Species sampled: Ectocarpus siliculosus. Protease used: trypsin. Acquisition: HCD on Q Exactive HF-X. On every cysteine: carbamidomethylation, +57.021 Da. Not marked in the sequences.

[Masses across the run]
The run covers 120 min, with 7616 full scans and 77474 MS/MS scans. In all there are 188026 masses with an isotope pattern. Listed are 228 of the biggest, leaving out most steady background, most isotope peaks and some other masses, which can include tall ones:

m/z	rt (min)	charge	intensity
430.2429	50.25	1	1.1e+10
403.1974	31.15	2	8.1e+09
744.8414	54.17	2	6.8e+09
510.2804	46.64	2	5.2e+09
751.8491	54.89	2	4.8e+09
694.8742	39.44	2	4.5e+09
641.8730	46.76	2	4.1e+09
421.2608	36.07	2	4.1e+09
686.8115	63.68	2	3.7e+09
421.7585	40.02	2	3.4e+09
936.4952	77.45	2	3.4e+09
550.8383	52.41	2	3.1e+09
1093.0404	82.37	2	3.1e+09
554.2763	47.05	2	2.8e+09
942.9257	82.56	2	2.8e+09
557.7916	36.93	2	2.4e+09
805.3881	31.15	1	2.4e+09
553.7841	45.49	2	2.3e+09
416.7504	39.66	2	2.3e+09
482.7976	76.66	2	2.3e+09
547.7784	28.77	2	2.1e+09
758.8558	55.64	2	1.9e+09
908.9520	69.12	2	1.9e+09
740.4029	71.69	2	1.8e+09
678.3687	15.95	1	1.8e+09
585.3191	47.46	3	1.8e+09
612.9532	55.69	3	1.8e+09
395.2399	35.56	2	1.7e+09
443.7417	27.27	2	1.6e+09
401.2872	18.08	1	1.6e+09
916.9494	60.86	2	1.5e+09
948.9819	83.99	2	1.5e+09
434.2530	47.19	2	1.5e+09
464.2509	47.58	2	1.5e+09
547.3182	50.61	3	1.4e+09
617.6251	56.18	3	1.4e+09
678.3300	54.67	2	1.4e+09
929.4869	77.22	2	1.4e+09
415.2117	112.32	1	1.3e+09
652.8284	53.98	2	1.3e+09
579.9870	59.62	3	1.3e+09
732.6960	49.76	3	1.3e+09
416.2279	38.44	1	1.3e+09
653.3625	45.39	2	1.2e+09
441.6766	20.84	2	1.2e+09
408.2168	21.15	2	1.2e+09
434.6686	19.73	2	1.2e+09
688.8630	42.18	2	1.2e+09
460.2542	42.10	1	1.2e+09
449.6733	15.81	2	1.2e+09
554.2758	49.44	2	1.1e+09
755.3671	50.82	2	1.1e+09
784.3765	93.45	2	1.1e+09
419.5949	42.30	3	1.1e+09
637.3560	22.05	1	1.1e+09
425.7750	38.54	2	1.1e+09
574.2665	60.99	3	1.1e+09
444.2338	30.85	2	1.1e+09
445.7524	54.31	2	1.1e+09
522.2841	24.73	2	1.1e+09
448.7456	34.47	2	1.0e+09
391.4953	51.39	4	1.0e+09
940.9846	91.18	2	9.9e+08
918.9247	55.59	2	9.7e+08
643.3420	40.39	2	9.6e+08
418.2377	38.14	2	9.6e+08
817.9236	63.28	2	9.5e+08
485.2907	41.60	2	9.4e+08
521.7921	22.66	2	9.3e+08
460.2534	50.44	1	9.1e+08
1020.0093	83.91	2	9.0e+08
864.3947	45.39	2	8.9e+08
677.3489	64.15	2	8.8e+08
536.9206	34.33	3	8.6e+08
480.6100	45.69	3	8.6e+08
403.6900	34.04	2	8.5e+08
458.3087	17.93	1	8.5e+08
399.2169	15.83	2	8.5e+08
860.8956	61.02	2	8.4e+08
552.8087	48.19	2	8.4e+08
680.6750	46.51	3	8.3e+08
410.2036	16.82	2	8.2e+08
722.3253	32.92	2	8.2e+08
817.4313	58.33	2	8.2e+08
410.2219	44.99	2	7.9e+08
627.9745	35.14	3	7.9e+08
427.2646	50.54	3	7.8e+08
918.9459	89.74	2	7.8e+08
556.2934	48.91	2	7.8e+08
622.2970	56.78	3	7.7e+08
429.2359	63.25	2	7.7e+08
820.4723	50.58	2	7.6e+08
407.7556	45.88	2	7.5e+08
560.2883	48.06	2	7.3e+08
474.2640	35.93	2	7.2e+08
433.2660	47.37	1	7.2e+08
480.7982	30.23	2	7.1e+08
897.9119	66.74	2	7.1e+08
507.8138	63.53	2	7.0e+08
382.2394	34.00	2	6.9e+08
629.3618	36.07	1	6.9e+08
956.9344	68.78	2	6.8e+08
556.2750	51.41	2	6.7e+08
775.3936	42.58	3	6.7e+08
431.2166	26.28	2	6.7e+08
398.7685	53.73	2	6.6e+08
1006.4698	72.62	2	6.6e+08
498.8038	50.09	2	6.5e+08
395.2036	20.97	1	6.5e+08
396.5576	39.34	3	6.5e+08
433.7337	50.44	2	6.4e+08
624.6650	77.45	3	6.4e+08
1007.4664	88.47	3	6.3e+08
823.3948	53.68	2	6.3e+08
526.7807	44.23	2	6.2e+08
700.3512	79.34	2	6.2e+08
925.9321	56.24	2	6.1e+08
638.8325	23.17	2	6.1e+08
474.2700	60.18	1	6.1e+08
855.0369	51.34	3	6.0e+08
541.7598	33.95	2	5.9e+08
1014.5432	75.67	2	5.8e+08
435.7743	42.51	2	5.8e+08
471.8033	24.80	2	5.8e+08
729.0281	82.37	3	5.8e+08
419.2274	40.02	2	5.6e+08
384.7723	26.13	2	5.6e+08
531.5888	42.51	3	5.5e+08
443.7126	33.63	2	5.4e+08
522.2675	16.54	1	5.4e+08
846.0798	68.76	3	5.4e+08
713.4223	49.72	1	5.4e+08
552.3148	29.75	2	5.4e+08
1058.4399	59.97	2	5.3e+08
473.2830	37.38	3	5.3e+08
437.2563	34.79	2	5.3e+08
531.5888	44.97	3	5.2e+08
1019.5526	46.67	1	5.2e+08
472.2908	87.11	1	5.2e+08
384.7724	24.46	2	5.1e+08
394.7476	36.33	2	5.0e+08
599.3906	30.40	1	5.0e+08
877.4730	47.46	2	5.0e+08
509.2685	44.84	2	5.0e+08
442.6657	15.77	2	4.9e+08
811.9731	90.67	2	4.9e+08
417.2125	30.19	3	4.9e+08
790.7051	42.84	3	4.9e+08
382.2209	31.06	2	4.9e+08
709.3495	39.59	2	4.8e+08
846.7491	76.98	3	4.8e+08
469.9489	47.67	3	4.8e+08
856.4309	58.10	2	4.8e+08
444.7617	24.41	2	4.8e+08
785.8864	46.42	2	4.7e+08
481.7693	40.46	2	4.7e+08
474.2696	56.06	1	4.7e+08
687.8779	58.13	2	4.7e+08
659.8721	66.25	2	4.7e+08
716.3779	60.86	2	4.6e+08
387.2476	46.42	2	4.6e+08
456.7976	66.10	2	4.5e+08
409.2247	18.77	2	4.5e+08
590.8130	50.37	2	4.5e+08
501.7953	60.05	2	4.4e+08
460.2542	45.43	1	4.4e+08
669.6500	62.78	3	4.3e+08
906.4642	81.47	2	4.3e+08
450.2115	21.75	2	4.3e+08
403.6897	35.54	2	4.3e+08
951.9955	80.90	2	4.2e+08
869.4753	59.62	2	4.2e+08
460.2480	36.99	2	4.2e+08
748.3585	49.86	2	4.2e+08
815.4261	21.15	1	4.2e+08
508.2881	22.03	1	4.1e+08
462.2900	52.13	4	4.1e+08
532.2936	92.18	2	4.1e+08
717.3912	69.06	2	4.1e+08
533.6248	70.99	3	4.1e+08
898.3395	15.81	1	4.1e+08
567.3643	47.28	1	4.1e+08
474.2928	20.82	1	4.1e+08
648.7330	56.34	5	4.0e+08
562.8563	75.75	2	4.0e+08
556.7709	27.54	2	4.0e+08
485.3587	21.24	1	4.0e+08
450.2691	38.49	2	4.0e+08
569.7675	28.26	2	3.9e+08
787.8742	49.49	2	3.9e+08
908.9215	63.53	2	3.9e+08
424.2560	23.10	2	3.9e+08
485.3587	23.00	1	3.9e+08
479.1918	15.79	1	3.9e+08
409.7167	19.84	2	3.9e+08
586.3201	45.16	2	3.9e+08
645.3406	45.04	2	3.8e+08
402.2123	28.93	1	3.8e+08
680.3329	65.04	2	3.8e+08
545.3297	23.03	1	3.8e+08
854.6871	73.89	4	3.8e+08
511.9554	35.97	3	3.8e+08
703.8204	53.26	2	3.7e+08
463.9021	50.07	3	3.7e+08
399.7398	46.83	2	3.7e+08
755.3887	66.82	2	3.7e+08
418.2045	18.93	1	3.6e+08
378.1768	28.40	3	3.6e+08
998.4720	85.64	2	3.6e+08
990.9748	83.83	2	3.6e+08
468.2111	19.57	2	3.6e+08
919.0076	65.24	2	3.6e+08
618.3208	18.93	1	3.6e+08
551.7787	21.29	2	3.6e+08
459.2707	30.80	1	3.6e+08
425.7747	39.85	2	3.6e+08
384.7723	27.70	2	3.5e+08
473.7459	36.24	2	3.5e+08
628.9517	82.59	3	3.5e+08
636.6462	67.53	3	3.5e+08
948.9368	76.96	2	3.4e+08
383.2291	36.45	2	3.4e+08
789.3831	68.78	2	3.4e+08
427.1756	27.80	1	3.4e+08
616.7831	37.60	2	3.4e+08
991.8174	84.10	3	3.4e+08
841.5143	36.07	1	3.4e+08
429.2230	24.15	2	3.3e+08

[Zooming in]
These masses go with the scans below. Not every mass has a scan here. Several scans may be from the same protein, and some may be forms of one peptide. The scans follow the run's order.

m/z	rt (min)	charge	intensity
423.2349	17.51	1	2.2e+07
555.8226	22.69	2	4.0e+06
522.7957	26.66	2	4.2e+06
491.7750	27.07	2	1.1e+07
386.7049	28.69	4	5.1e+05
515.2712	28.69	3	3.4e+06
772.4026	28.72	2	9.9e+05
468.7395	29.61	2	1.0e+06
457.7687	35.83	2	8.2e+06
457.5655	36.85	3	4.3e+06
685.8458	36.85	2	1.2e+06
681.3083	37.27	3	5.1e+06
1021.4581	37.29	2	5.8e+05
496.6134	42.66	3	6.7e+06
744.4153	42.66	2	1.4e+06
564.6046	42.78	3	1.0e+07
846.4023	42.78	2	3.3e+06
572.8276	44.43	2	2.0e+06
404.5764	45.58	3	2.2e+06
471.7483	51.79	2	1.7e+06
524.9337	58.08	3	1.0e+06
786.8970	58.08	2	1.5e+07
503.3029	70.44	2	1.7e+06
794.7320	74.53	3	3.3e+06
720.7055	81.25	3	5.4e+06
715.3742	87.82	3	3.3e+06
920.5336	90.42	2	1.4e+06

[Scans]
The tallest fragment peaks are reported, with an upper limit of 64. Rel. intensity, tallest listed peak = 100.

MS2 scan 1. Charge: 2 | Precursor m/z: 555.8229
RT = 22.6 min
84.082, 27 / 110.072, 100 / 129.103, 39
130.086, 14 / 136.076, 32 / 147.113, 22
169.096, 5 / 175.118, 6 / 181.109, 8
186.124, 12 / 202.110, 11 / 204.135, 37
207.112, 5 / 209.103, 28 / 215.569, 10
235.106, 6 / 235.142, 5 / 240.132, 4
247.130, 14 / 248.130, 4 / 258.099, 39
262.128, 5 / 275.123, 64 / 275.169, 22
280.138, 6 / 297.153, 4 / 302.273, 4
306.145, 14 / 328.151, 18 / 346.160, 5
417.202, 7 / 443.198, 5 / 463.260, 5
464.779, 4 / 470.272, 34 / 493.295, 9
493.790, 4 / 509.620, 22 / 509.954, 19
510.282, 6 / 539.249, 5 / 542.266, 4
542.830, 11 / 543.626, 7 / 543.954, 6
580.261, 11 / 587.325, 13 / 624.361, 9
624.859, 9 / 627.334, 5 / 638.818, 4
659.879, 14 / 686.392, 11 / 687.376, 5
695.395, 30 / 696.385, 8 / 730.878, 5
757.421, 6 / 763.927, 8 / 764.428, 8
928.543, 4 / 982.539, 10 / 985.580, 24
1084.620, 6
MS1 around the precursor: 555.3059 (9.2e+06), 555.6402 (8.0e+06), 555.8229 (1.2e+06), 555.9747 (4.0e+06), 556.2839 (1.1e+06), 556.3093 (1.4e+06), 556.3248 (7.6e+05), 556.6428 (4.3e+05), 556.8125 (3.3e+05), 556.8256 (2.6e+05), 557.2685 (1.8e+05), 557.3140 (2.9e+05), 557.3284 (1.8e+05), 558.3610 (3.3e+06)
Putative IDs: {"KGPAAVGAAAAAR": "strong, 90%"}
Source protein: ENTH domain-containing protein (Esi_0174_0027, D8LGM3)
Fragment matches:
84.08	Imm-K-NH3
587.33	y7
186.12	b2
686.39	y8
982.54	y12
175.12	y1
757.42	y9
169.10	b2-NH3
463.26	y11++

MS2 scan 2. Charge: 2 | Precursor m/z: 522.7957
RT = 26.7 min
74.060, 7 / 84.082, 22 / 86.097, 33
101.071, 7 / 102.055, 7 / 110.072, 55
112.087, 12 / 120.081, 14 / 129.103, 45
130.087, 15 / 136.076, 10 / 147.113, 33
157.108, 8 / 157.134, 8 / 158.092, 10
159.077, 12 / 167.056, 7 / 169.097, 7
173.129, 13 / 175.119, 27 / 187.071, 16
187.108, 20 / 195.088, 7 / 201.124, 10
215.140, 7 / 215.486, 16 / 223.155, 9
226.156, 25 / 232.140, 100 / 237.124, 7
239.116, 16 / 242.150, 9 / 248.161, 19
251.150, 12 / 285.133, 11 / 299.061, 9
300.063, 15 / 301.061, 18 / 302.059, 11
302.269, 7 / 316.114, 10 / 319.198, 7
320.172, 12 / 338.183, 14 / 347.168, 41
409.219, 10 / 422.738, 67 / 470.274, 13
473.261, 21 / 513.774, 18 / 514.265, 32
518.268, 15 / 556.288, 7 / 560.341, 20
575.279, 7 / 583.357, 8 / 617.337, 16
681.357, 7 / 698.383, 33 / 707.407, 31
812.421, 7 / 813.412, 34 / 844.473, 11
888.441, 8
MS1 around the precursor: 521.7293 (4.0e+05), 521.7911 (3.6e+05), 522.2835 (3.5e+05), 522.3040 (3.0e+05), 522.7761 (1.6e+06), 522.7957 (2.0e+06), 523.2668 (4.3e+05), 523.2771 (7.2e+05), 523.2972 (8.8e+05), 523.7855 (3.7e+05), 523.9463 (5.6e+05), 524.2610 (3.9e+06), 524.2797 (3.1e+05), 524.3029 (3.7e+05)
Putative IDs: {"VTHFAVAATK": "very strong, 99%"}
Source protein: Nodulation protein E (KAS, D8LBL8)
Fragment matches:
422.74	y8++
110.07	Imm-H
129.10	y1-H2O
147.11	y1
707.41	y7
84.08	Imm-K-NH3
473.26	y9++
560.34	y6
248.16	y2
130.09	y1-NH3
338.18	b3
120.08	Imm-F
173.13	a2
320.17	b3-H2O
844.47	y8
201.12	b2
242.15	int. AVA
74.06	Imm-T
556.29	b5
319.20	y3

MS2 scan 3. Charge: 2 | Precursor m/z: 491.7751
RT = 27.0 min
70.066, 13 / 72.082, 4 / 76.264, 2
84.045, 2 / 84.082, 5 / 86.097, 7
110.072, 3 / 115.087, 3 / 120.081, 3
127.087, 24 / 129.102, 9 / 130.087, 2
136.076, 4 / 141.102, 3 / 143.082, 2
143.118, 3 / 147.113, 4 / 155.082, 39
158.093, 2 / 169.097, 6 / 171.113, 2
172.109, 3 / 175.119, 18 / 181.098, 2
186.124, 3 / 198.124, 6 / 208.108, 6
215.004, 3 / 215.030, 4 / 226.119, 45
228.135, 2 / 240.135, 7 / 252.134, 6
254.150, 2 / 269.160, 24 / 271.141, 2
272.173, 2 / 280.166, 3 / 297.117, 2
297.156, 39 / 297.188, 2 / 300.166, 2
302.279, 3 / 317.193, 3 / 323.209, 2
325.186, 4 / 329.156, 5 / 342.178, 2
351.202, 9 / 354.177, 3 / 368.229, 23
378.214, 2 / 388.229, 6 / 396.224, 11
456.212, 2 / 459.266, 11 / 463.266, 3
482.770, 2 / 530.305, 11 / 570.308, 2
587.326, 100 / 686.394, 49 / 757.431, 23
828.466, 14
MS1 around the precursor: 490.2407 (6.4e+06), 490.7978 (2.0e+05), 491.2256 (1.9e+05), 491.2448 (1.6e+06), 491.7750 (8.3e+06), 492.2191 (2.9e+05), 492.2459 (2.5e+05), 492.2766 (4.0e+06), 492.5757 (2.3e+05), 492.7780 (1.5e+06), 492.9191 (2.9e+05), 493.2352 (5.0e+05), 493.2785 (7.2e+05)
Against scan 1, this peptide measures about 128.10 Da lighter. Recurring here: scan 1's y1, y7, y8, y9 and y11++.
Putative IDs: {"GPAAVGAAAAAR": "very strong, 99%"}
Source protein: ENTH domain-containing protein (Esi_0174_0027, D8LGM3)
Fragment matches:
587.33	y7
686.39	y8
226.12	b3
297.16	b4
155.08	b2
269.16	a4
127.09	a2
368.23	a5
757.43	y9
175.12	y1
828.47	y10
70.07	Imm-P
530.31	y6
459.27	y5
396.22	b5
240.14	int. PAA
169.10	int. PA
208.11	b3-H2O
388.23	y4
198.12	a3
72.08	Imm-V
115.09	int. AA-CO
317.19	y3
141.10	int. PA-CO
143.12	int. AV-CO
463.27	y11++
378.21	b5-H2O
143.08	int. AA
482.77	parent-H2O++
158.09	y1-NH3
300.17	y3-NH3
171.11	int. AV
228.14	int. AVG
271.14	int. GAAA

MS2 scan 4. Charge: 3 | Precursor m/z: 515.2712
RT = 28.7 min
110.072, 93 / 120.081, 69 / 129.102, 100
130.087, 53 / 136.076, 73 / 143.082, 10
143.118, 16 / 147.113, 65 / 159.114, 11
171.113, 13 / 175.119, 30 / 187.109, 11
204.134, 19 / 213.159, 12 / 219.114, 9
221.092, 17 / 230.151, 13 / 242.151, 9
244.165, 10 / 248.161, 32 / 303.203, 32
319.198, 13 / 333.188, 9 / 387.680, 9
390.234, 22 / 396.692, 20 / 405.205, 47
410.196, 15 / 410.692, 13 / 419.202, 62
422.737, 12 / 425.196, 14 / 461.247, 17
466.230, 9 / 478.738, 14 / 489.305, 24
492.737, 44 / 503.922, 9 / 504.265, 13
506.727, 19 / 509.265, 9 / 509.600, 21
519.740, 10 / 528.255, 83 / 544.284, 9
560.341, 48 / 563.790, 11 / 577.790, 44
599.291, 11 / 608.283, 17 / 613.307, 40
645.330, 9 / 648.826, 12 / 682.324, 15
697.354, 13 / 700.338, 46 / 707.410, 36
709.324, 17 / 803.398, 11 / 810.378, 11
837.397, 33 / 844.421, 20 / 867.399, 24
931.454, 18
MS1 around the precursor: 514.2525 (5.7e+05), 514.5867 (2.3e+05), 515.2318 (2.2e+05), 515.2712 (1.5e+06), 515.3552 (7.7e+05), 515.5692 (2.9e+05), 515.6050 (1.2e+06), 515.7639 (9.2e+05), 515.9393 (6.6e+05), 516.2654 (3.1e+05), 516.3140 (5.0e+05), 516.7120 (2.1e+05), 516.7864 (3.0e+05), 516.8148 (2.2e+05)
Against scan 2, the neutral mass is about 499.21 Da heavier. The peaks in common include scan 2's y1, y2, y3, y6, y7 and y8++. Shifted by that mass: that scan's b2 to 700.34 (b6 here), b3 to 837.40 (b7 here).
Putative IDs: {"NNDRVTHFAVAATK": "very strong, 99%"}
Source protein: Nodulation protein E (KAS, D8LBL8)
Fragment matches:
129.10	y1-H2O
110.07	Imm-H
528.26	b9++
120.08	Imm-F
147.11	y1
419.20	b7++
130.09	y1-NH3
560.34	y6
700.34	b6
577.79	b10++
492.74	b8++
613.31	b11++
707.41	y7
837.40	b7
248.16	y2
489.31	y5
390.23	y4
509.60	parent-NH3+++
143.12	int. AV-CO
682.32	b6-H2O
410.20	b7-H2O++
230.15	y2-H2O
171.11	int. AV
319.20	y3
410.69	b7-NH3++
422.74	y8++
648.83	b12++
599.29	b5
187.11	y4-NH3++
519.74	b9-NH3++
143.08	int. AA
242.15	int. AVA
509.27	parent-H2O+++
219.11	int. FA

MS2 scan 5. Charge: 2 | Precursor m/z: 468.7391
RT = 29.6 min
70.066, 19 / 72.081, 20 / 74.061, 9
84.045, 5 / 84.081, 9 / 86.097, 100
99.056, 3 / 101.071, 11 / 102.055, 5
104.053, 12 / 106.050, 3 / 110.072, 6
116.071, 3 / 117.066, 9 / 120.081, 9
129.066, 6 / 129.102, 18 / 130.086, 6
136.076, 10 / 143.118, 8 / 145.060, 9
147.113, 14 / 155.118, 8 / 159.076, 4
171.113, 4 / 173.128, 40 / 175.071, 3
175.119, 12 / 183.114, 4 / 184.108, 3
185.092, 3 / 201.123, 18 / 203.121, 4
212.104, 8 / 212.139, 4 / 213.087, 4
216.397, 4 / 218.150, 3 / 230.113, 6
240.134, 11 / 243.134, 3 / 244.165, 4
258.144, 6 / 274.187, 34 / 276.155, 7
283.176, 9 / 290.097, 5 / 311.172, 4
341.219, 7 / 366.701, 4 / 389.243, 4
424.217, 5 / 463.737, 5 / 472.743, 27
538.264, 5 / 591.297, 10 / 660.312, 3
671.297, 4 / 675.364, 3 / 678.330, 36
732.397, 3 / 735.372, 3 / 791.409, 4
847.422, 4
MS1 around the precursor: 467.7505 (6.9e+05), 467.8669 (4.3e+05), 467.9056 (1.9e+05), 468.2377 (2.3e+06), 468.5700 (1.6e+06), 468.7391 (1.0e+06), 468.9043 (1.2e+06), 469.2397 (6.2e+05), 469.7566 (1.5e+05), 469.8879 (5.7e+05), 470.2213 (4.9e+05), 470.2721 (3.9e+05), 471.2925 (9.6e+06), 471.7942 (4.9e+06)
Putative IDs: {"GSISSDLEK as its M+1 isotope": "very strong, 99%"}
Source protein: ENTH domain-containing protein (Esi_0174_0027, D8LGM3)
Fragment matches:
86.10	Imm-L/I
678.33	y6
129.10	y1-H2O
147.11	y1
240.13	b3-H2O
591.30	y5
145.06	b2
117.07	a2
84.08	Imm-K-NH3
276.16	y2
130.09	y1-NH3
258.14	b3
102.06	Imm-E
290.10	int. SSD
84.05	Imm-E-H2O
791.41	y7
660.31	b7

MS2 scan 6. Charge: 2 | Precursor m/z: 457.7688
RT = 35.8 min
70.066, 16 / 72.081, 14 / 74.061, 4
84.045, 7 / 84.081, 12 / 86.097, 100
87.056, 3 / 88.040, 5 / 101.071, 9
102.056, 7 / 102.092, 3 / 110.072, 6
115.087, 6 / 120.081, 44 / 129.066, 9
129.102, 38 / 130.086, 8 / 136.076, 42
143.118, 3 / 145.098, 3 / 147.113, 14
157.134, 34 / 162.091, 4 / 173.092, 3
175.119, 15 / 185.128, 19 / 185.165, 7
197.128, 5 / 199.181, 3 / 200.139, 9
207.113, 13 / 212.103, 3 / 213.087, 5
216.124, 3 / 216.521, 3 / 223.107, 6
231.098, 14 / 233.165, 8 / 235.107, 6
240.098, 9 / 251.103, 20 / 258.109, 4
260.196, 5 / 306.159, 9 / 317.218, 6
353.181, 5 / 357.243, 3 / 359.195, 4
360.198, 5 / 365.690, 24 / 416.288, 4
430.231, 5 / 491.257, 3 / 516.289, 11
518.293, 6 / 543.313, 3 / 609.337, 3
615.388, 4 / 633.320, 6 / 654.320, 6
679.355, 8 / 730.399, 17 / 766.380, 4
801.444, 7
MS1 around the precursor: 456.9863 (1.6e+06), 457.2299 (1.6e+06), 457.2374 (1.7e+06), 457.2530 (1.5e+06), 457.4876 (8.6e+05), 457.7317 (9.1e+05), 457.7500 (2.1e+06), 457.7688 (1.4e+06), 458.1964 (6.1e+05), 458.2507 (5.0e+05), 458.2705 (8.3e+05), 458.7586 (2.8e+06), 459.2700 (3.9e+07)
Putative IDs: {"LADAQVGLK": "very strong, 99%"}
Source protein: ENTH domain-containing protein (Esi_0174_0027, D8LGM3)
Fragment matches:
86.10	Imm-L/I
129.10	y1-H2O
157.13	a2
185.13	b2
730.40	y7
72.08	Imm-V
147.11	y1
84.08	Imm-K-NH3
101.07	Imm-Q
130.09	y1-NH3
801.44	y8
84.05	Imm-Q-NH3
317.22	y3
353.18	b4-H2O
260.20	y2
88.04	Imm-D
615.39	y6
416.29	y4
258.11	int. ADA
Apparently also in the isolation window: FSYGVANR/2 at m/z 457.23, with y1 175.12, b2 235.11, y3 360.20, y5 516.29, y6 679.36, y7 766.38

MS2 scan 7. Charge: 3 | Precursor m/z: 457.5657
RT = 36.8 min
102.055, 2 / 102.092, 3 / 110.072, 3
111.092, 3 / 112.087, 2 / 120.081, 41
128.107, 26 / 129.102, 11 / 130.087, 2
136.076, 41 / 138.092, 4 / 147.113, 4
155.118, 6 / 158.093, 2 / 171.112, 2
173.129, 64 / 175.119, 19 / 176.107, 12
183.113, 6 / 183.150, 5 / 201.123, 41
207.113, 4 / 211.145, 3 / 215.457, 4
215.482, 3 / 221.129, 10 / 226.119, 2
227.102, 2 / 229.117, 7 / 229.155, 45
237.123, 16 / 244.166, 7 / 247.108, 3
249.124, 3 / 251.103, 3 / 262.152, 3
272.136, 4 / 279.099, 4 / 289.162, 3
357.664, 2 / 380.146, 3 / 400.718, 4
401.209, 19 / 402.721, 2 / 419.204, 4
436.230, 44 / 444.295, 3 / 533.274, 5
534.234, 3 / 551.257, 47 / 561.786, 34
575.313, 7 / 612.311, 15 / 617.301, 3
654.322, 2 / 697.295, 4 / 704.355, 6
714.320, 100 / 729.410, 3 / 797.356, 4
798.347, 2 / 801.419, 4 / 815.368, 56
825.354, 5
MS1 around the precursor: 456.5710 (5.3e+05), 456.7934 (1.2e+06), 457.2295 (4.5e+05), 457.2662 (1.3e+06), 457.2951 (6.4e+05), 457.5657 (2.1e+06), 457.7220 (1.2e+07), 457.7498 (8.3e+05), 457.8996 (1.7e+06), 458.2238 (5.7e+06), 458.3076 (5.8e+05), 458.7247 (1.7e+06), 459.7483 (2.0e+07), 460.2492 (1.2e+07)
Putative IDs: {"FTGGGFSSGELRR": "strong, 85%"}
Source protein: ENTH domain-containing protein (Esi_0174_0027, D8LGM3)
Fragment matches:
120.08	Imm-F
561.79	y11++
175.12	y1
612.31	y12++
221.13	a2
533.27	y10++
249.12	b2
112.09	Imm-R-NH3
102.06	Imm-E
798.35	b9
402.72	y7++
158.09	y1-NH3
Apparently also in the isolation window: VTYDFNR/2 at m/z 457.72, with b2 201.12, y2 289.16, y3 436.23, y4 551.26, y5 714.32, y6 815.37

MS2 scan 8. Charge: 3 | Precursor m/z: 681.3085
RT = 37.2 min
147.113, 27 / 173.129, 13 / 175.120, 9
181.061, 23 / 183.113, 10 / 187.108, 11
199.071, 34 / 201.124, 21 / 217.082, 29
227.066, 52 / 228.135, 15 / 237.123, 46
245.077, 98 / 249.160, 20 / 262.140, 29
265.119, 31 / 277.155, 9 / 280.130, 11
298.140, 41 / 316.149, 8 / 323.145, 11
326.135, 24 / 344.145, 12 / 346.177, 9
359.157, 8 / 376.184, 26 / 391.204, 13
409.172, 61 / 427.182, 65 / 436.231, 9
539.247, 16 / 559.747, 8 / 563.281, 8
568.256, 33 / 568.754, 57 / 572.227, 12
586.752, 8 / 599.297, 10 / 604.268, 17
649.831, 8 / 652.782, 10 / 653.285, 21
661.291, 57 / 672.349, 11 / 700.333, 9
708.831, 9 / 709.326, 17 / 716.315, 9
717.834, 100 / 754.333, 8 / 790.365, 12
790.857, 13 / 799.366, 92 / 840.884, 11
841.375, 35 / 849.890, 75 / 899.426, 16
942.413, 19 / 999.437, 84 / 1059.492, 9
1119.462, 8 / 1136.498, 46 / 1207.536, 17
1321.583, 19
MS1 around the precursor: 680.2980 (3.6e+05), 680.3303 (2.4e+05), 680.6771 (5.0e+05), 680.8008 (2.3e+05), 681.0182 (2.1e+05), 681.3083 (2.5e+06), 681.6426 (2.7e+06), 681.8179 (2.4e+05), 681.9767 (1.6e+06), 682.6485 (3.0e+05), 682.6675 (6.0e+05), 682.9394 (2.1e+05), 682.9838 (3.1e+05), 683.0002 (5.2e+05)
Putative IDs: {"EDVTYINAHGTSTNYNDK": "very strong, 99%"}
Source protein: Nodulation protein E (KAS, D8LBL8)
Fragment matches:
717.83	y13++
245.08	b2
799.37	y14++
999.44	y9
849.89	y15++
427.18	b4-H2O
568.75	y10++
661.29	y12++
227.07	b2-H2O
1136.50	y10
237.12	int. TY-CO
841.38	y7
265.12	int. TY
217.08	a2
262.14	y2
147.11	y1
376.18	y3
326.14	b3-H2O
201.12	int. VT
653.29	y5
249.16	int. YI-CO
1321.58	y12
942.41	y8
709.33	y13-NH3++
604.27	y11++
1207.54	y11
899.43	y16++
539.25	y4
228.14	int. IN
790.86	y14-NH3++
173.13	int. VT-CO
344.15	b3
790.37	y14-H2O++
323.15	int. NAH
840.88	y15-H2O++
183.11	int. VT-H2O
652.78	y12-NH3++
708.83	y13-H2O++
436.23	int. INAH
277.16	int. YI
754.33	y6
316.15	a3
359.16	y3-NH3
559.75	y10-H2O++
1119.46	y10-NH3

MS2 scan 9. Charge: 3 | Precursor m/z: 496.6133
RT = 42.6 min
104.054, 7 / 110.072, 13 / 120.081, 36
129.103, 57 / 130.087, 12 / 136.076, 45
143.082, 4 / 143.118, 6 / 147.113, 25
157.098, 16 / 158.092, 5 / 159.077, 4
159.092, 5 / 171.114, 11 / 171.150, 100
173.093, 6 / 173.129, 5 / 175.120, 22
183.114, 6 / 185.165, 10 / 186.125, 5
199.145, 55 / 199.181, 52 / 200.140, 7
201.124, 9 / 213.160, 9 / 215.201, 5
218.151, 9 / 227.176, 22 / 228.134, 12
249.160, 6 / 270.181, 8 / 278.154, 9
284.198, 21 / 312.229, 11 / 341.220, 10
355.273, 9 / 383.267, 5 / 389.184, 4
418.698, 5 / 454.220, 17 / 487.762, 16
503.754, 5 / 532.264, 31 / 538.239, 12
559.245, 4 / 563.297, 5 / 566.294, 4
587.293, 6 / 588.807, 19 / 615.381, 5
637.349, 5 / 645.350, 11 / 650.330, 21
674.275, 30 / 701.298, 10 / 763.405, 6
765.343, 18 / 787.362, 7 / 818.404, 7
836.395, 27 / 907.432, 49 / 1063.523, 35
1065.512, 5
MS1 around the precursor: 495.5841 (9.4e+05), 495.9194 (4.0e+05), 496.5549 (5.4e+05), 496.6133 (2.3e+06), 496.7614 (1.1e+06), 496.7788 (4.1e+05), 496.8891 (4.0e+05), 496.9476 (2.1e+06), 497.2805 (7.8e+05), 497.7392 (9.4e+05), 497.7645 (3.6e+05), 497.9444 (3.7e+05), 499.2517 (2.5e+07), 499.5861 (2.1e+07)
Putative IDs: {"VVGIRALEMKEDK": "strong, 85%"}
Source protein: C2 domain-containing protein (Esi_0216_0022, D7FRL5)
Fragment matches:
171.15	a2
129.10	y1-H2O
199.15	b2
147.11	y1
650.33	y5
130.09	y1-NH3
645.35	y11++
270.18	int. VGI
104.05	Imm-M
389.18	int. EMK

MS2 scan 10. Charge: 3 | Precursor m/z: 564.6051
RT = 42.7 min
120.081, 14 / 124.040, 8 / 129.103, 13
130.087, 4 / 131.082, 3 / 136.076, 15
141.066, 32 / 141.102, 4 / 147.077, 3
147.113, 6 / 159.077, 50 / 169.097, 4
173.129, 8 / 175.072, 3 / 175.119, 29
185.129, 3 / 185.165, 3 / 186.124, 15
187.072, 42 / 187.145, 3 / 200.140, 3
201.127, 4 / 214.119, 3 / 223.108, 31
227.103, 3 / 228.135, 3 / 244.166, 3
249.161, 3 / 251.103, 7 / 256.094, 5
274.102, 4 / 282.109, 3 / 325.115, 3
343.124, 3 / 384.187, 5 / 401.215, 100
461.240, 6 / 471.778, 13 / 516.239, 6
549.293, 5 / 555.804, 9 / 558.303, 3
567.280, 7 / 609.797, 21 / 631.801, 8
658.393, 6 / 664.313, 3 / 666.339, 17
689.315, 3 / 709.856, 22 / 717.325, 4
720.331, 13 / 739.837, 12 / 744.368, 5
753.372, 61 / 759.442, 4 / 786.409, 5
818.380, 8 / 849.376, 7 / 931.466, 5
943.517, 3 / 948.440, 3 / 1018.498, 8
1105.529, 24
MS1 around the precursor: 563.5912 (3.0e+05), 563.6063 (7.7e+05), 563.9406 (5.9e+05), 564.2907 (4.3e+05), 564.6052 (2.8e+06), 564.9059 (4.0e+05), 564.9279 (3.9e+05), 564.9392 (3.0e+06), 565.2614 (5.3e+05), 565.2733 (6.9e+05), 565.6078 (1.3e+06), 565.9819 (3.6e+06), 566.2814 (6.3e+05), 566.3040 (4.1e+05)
Putative IDs: {"GESSINRVEGFDPER": "very strong, 99%"}
Source protein: Nodulation protein E (KAS, D8LBL8)
Fragment matches:
401.22	y3
753.37	y13++
159.08	a2
187.07	b2
175.12	y1
709.86	y12++
609.80	y10++
666.34	y11++
120.08	Imm-F
720.33	y6
849.38	y7
516.24	y4
384.19	y3-NH3
744.37	b7
256.09	b3-H2O
274.10	b3
228.14	int. IN
343.12	b4-H2O
227.10	int. PE
200.14	int. IN-CO
147.08	int. SS-CO
175.07	int. SS
948.44	y8

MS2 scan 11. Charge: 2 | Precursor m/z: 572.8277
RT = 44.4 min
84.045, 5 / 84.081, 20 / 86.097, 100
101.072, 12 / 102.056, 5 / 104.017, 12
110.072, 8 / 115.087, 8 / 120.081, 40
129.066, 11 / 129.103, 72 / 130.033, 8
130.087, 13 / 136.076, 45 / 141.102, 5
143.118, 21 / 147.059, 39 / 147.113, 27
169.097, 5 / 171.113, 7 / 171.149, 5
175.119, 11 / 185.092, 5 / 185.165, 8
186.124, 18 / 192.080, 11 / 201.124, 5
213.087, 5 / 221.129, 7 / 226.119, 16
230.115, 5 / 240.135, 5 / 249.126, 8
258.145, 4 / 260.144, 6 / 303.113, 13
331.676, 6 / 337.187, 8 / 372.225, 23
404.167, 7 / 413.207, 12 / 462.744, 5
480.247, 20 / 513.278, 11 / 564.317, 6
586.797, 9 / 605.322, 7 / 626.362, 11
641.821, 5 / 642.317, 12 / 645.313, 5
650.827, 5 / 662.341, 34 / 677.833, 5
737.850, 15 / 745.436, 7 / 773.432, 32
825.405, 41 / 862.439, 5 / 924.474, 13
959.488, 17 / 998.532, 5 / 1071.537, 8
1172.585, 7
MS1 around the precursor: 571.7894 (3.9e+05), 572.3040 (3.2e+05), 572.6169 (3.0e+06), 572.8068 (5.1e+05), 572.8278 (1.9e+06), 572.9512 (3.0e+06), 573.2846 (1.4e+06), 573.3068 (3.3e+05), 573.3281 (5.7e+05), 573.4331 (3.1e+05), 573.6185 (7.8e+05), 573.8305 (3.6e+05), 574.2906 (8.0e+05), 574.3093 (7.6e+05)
Putative IDs: {"K[Methyl]GNFKPSPAGK": "very weak, 25%", "KGNFK[Methyl]PSPAGK": "very weak, 5%"}
Positional isomers that this scan does not fully resolve.
Source protein: C2 domain-containing protein (Esi_0216_0022, D7FRL5), if the peptide is right
Fragment matches (first sequence):
129.10	y1-H2O
120.08	Imm-F
773.43	b7
147.11	y1
372.23	y4
84.08	Imm-K-NH3
186.12	y2-H2O
130.09	y1-NH3
745.44	a7
221.13	y5-H2O++
564.32	parent-NH3++
998.53	b10
462.74	b9-NH3++
258.15	y3-NH3

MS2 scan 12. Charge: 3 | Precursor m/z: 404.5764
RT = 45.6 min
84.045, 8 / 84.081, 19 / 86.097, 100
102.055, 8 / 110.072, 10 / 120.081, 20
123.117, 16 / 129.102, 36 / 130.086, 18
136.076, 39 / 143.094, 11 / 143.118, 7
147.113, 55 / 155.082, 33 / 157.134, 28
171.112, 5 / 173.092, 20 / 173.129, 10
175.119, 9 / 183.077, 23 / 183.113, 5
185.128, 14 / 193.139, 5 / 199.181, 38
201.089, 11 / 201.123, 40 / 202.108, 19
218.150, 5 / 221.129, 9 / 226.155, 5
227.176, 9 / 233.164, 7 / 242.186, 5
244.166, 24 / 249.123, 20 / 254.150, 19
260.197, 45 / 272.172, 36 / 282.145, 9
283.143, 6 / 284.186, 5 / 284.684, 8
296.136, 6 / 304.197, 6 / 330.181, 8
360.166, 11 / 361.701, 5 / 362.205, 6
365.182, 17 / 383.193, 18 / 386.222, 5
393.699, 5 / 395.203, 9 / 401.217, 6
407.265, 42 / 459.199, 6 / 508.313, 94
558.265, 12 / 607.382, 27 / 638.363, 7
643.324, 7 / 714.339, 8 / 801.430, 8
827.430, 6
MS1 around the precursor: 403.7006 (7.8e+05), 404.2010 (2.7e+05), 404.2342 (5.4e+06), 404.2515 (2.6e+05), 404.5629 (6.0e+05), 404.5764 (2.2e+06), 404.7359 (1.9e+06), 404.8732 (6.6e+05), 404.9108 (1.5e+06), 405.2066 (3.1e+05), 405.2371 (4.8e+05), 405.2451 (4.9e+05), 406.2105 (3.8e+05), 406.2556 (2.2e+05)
Putative IDs: {"LLALYSHAVPK": "very strong, 99%"}
Source protein: ENTH domain-containing protein (Esi_0174_0027, D8LGM3)
Fragment matches:
86.10	Imm-L/I
147.11	y1
136.08	Imm-Y
199.18	a2
129.10	y1-H2O
244.17	y2
84.08	Imm-K-NH3
130.09	y1-NH3
110.07	Imm-H
395.20	int. SHAV
227.18	b2
801.43	y7
638.36	y6
296.14	int. SHA
459.20	int. YSHA
401.22	y7++
226.16	y2-H2O

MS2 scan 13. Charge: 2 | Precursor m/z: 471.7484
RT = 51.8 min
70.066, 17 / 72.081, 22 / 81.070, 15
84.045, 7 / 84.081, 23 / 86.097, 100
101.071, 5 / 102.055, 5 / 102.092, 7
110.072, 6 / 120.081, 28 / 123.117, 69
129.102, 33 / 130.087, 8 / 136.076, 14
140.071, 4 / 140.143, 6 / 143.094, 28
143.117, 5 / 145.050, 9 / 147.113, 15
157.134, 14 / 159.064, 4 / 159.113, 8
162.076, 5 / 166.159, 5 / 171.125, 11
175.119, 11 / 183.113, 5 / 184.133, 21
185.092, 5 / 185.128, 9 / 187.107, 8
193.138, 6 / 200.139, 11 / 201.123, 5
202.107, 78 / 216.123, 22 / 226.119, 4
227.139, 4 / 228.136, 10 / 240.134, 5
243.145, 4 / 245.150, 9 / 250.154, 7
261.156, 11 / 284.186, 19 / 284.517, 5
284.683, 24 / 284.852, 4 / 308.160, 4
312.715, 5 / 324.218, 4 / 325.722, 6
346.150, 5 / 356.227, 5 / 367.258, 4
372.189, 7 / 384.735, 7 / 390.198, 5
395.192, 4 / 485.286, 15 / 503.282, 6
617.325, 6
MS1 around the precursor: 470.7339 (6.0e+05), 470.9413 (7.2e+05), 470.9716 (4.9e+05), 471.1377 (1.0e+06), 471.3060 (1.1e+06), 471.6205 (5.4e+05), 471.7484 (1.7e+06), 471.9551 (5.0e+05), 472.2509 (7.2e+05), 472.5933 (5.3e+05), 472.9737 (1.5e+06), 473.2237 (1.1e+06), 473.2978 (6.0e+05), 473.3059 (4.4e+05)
Putative IDs: {"[Gln->pyro-Glu]-QTLNLENK": "very strong, 99%"}
Source protein: Nodulation protein E (KAS, D8LBL8)
Fragment matches:
86.10	Imm-L/I
129.10	y1-H2O
84.08	Imm-K-NH3
147.11	y1
261.16	y2
130.09	y1-NH3
372.19	y3-H2O
84.05	a1
503.28	y4
617.33	y5
102.06	Imm-E
390.20	y3
185.09	a2
101.07	Imm-Q
308.16	b3-H2O
243.15	y2-H2O

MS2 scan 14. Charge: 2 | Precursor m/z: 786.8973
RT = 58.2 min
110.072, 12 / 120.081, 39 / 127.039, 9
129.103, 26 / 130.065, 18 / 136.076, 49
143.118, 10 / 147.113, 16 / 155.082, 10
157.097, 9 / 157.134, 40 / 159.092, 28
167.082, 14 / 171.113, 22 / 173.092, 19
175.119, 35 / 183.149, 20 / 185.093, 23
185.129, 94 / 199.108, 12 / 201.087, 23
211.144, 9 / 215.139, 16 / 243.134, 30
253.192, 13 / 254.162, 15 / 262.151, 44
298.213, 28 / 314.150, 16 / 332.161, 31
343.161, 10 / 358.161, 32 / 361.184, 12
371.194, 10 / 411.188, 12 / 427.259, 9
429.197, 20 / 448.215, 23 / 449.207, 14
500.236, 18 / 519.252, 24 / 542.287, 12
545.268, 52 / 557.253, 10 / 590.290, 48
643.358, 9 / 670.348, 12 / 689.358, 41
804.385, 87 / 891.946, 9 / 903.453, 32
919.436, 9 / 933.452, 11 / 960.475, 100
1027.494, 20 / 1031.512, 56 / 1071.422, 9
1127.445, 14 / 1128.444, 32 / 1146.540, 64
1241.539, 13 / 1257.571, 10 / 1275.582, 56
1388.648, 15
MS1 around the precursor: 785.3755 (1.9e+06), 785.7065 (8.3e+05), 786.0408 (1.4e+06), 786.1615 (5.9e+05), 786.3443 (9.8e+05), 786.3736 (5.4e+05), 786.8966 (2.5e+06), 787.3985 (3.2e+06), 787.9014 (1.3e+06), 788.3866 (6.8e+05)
Putative IDs: {"LAIEDAGVDVAASGER": "very strong, 99%"}
Source protein: Nodulation protein E (KAS, D8LBL8)
Fragment matches:
960.48	y10
185.13	b2
804.39	y8
1146.54	y12
1275.58	y13
1031.51	y11
590.29	y6
689.36	y7
157.13	a2
175.12	y1
358.16	int. IED
903.45	y9
243.13	int. IE
298.21	b3
129.10	int. GV-CO
519.25	y5
448.22	y4
171.11	int. VA
429.20	int. AIED
215.14	int. IE-CO
361.18	y3
542.29	b5
670.35	b7
371.19	int. GVDV
343.16	int. DAGV
143.12	int. VA-CO
1257.57	y13-H2O
427.26	b4
157.10	int. GV

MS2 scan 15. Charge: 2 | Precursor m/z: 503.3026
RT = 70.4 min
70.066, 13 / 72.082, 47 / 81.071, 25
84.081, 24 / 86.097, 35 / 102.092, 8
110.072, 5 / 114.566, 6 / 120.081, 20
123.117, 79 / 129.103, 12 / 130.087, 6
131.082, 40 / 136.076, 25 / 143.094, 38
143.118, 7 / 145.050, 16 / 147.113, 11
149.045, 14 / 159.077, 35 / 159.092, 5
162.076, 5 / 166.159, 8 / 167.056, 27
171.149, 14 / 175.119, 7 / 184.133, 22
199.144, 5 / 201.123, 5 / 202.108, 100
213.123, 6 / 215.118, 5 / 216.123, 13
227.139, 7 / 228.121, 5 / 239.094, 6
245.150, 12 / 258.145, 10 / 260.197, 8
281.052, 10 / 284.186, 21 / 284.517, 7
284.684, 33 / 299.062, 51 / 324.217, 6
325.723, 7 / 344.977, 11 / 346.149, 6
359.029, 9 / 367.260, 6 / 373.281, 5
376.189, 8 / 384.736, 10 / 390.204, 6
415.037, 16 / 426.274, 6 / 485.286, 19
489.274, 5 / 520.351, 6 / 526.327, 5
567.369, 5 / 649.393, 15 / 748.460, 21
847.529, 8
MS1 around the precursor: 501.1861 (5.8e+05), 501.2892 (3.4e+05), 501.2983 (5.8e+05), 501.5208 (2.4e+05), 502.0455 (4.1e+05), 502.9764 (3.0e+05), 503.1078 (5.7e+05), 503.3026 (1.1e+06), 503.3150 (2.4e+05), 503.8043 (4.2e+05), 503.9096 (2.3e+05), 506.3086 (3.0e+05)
Putative IDs: {"SAVVEFLLK": "very strong, 99%"}
Source protein: C2 domain-containing protein (Esi_0216_0022, D7FRL5)
Fragment matches:
72.08	Imm-V
131.08	a2
86.10	Imm-L/I
159.08	b2
84.08	Imm-K-NH3
748.46	y6
120.08	Imm-F
649.39	y5
129.10	y1-H2O
147.11	y1
258.15	b3
847.53	y7
376.19	int. VEF
260.20	y2
520.35	y4
130.09	y1-NH3
390.20	int. EFL
489.27	int. VEFL
373.28	y3

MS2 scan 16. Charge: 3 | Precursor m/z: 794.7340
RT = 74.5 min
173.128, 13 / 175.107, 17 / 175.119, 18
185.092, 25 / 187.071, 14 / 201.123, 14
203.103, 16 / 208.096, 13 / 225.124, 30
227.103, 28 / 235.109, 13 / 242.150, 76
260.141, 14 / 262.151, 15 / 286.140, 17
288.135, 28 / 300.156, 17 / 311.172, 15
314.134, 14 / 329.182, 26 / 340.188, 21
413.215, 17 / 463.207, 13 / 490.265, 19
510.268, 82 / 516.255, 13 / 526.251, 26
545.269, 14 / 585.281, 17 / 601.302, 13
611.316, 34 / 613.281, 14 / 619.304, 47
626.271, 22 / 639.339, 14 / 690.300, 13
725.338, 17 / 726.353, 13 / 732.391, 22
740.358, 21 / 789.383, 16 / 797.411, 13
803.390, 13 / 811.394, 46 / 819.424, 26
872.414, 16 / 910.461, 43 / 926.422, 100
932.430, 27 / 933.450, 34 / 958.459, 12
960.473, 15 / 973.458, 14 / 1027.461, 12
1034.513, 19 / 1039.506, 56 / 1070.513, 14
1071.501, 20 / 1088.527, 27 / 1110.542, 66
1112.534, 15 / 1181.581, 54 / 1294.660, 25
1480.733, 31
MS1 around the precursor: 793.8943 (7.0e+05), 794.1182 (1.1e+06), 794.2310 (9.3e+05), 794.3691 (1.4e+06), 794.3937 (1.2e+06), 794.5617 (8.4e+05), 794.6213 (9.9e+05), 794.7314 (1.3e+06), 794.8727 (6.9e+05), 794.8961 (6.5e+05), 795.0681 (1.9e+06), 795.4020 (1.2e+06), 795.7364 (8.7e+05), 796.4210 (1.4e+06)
Putative IDs: {"LQSFSPELGELAAIDAETPHEK": "very strong, 99%"}
Source protein: ENTH domain-containing protein (Esi_0174_0027, D8LGM3)
Fragment matches:
926.42	y8
510.27	y4
242.15	b2
1110.54	y10
1039.51	y9
1181.58	y11
811.39	y7
910.46	y17++
611.32	y5
1480.73	y14
225.12	b2-NH3
227.10	int. PE
1088.53	b10
329.18	b3
526.25	int. PELGE
1294.66	y12
185.09	int. SP
740.36	y6
340.19	int. PEL
1071.50	b10-NH3
300.16	int. ELG
413.22	y3
789.38	b7
311.17	b3-H2O
639.34	int. PELGEL
314.13	int. SPE
545.27	b5-H2O
1070.51	b10-H2O
187.07	int. GE
235.11	int. SF
797.41	y15++
Apparently also in the isolation window: TTTWIWNLHADAHDFDSQTNSLEEVSR/4 at m/z 794.12, with y1 175.12, b2 203.10, y2 262.15, y4 490.27, y5 619.30, y6 732.39, y7 819.42, y9 1034.51

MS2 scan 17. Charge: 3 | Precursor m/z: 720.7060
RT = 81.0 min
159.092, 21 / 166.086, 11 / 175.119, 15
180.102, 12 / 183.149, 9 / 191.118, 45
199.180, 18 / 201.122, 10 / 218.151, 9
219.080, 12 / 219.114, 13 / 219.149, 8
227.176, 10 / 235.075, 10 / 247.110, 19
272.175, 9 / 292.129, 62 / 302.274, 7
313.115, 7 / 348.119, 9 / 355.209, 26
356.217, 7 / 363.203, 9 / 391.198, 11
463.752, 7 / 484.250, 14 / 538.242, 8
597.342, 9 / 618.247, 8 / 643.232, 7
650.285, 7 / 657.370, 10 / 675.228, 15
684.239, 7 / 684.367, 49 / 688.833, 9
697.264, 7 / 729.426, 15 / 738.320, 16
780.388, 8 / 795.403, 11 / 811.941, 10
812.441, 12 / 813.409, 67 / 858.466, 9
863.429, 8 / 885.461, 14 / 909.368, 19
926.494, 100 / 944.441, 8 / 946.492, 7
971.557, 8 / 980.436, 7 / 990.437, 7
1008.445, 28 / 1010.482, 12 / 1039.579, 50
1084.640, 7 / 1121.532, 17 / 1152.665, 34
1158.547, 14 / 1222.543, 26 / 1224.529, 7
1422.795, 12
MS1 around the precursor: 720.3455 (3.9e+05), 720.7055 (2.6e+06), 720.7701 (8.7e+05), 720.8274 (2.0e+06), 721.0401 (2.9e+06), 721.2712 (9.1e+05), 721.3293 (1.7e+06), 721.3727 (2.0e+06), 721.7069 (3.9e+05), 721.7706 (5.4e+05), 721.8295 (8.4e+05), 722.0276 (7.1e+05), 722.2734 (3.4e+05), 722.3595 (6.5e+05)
Putative IDs: {"SGFVM[Oxidation]AEGGGVLILESLEHAK": "very strong, 99%"}
Source protein: Nodulation protein E (KAS, D8LBL8)
Fragment matches:
926.49	y8
813.41	y7
292.13	b3
1039.58	y9
684.37	y6
1152.67	y10
1008.45	b11
355.21	y3
909.37	b10
247.11	int. VM[Oxidation]
199.18	int. LI-CO
1121.53	b12
738.32	b7
885.46	y17++
484.25	y4
219.08	int. M[Oxidation]A
812.44	y16++ 13C
1422.80	y14
795.40	y7-H2O
391.20	b4
201.12	y2-NH3
227.18	int. LI
811.94	y16++
597.34	y5
363.20	a4
218.15	y2
990.44	b11-H2O
356.22	int. ILE
463.75	y8++

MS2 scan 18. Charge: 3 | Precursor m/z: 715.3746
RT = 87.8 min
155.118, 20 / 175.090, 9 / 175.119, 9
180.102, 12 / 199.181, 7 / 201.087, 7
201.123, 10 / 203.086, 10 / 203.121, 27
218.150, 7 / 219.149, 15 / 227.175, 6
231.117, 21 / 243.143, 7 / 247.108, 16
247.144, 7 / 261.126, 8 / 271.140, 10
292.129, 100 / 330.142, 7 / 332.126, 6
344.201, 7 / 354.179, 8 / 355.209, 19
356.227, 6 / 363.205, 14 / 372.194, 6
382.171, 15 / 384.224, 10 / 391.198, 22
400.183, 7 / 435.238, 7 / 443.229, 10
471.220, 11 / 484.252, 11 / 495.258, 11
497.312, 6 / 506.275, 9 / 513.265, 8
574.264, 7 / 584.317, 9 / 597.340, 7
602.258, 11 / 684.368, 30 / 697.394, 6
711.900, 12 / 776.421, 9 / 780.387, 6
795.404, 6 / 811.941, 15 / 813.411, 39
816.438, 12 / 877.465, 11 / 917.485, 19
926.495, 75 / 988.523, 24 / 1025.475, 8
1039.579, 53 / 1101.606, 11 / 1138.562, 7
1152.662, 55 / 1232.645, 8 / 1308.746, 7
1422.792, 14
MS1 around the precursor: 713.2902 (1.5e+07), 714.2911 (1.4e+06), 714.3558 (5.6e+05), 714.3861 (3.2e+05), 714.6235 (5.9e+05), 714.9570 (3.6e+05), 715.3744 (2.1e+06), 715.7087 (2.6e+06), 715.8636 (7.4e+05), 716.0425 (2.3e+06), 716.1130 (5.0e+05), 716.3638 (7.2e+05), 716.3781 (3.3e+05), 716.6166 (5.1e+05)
Against scan 17, the neutral mass is about 15.99 Da lighter. Recurring here: scan 17's y5, y6, y7, y8, y9, y10, y14 and y16++. Moved by the same mass, divided by the ion's charge: scan 17's y17++ to 877.47.
Putative IDs: {"SGFVMAEGGGVLILESLEHAK": "very strong, 99%"}
Source protein: Nodulation protein E (KAS, D8LBL8)
Fragment matches:
292.13	b3
926.50	y8
1152.66	y10
1039.58	y9
813.41	y7
684.37	y6
203.12	int. VM-CO
391.20	b4
231.12	int. VM
355.21	y3
219.15	int. FV-CO
811.94	y16++
1422.79	y14
363.21	a4
711.90	y14++
877.47	y17++
484.25	y4
203.09	int. MA
271.14	int. GGGV
201.12	y2-NH3
175.09	int. MA-CO
776.42	y15++
597.34	y5
247.14	int. FV
201.09	int. AE
199.18	int. LI-CO
1308.75	y12
218.15	y2
227.18	int. LI
332.13	int. MAE
795.40	y7-H2O

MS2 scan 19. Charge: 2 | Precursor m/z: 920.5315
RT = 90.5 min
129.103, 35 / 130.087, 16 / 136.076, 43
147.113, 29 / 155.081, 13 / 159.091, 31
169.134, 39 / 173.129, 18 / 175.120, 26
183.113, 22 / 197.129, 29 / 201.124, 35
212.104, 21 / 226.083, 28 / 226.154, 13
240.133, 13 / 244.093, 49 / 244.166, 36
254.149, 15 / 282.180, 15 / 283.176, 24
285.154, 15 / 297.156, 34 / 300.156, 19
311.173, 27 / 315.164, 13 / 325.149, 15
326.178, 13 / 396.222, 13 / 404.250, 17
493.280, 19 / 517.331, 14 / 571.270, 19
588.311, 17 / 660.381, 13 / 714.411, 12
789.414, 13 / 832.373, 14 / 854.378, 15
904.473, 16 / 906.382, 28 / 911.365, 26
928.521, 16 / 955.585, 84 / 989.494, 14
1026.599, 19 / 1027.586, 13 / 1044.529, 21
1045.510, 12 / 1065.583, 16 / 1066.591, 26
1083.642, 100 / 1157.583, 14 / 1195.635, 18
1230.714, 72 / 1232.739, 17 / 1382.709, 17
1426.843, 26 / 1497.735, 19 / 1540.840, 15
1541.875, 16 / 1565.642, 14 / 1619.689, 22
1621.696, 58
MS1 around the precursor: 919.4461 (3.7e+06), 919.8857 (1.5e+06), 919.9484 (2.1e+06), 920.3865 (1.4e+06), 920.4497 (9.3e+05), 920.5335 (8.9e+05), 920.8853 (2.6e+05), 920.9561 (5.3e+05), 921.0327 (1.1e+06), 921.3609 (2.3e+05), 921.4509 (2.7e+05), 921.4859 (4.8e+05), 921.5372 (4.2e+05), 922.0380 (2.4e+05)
Putative IDs: {"VTVGGPVFGAPDILLTGVK": "very strong, 99%"}
Source protein: C2 domain-containing protein (Esi_0216_0022, D7FRL5)
Fragment matches:
1083.64	y11
955.59	y9
1230.71	y12
201.12	b2
129.10	y1-H2O
147.11	y1
311.17	int. VGGP
1426.84	y14
183.11	b2-H2O
212.10	int. GGP
493.28	b6-H2O
173.13	a2
404.25	y4
130.09	y1-NH3
254.15	int. GPV
282.18	b3-H2O
517.33	y5
315.16	int. TVGG
396.22	b5-H2O

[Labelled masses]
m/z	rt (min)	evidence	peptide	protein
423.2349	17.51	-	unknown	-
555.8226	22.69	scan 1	KGPAAVGAAAAAR	ENTH domain-containing protein (D8LGM3)
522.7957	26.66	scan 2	VTHFAVAATK	KAS
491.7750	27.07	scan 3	GPAAVGAAAAAR	ENTH domain-containing protein (D8LGM3)
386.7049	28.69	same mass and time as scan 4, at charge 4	NNDRVTHFAVAATK	KAS
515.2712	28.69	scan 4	NNDRVTHFAVAATK	KAS
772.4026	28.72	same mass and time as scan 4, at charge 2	NNDRVTHFAVAATK	KAS
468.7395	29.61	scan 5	GSISSDLEK as its M+1 isotope	ENTH domain-containing protein (D8LGM3)
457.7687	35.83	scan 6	LADAQVGLK	ENTH domain-containing protein (D8LGM3)
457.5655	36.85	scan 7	FTGGGFSSGELRR	ENTH domain-containing protein (D8LGM3)
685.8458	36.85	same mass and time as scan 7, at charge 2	FTGGGFSSGELRR	ENTH domain-containing protein (D8LGM3)
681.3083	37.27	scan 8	EDVTYINAHGTSTNYNDK	KAS
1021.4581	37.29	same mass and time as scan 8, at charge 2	EDVTYINAHGTSTNYNDK	KAS
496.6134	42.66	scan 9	VVGIRALEMKEDK	C2 domain-containing protein (D7FRL5)
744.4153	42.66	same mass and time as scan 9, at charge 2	VVGIRALEMKEDK	C2 domain-containing protein (D7FRL5)
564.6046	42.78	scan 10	GESSINRVEGFDPER	KAS
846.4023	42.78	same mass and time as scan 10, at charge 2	GESSINRVEGFDPER	KAS
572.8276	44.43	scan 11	K[Methyl]GNFKPSPAGK (only a guess)	C2 domain-containing protein (D7FRL5), if the peptide is right
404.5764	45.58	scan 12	LLALYSHAVPK	ENTH domain-containing protein (D8LGM3)
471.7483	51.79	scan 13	[Gln->pyro-Glu]-QTLNLENK	KAS
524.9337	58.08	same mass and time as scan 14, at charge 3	LAIEDAGVDVAASGER	KAS
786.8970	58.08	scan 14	LAIEDAGVDVAASGER	KAS
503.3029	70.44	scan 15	SAVVEFLLK	C2 domain-containing protein (D7FRL5)
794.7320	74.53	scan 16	LQSFSPELGELAAIDAETPHEK	ENTH domain-containing protein (D8LGM3)
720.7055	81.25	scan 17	SGFVM[Oxidation]AEGGGVLILESLEHAK	KAS
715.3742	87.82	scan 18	SGFVMAEGGGVLILESLEHAK	KAS
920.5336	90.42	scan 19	VTVGGPVFGAPDILLTGVK	C2 domain-containing protein (D7FRL5)

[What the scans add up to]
- Scans 1, 3, 5, 6, 7, 12 and 16: 7 peptides of ENTH domain-containing protein (Esi_0174_0027, D8LGM3). These scans cover residues 151-163, 270-278, 297-305, 444-465, 524-536 and 561-571 of its 667 residues.
- Scans 2, 4, 8, 10, 13, 14, 17 and 18: 7 peptides of Nodulation protein E (KAS, D8LBL8). These scans cover residues 34-48, 74-103, 121-128, 230-250 and 298-315 of its 362 residues.
- Scans 9, 15 and 19: 3 peptides of C2 domain-containing protein (Esi_0216_0022, D7FRL5). These scans cover residues 38-56, 770-782 and 1159-1167 of its 1224 residues. Scan 11 may belong here too.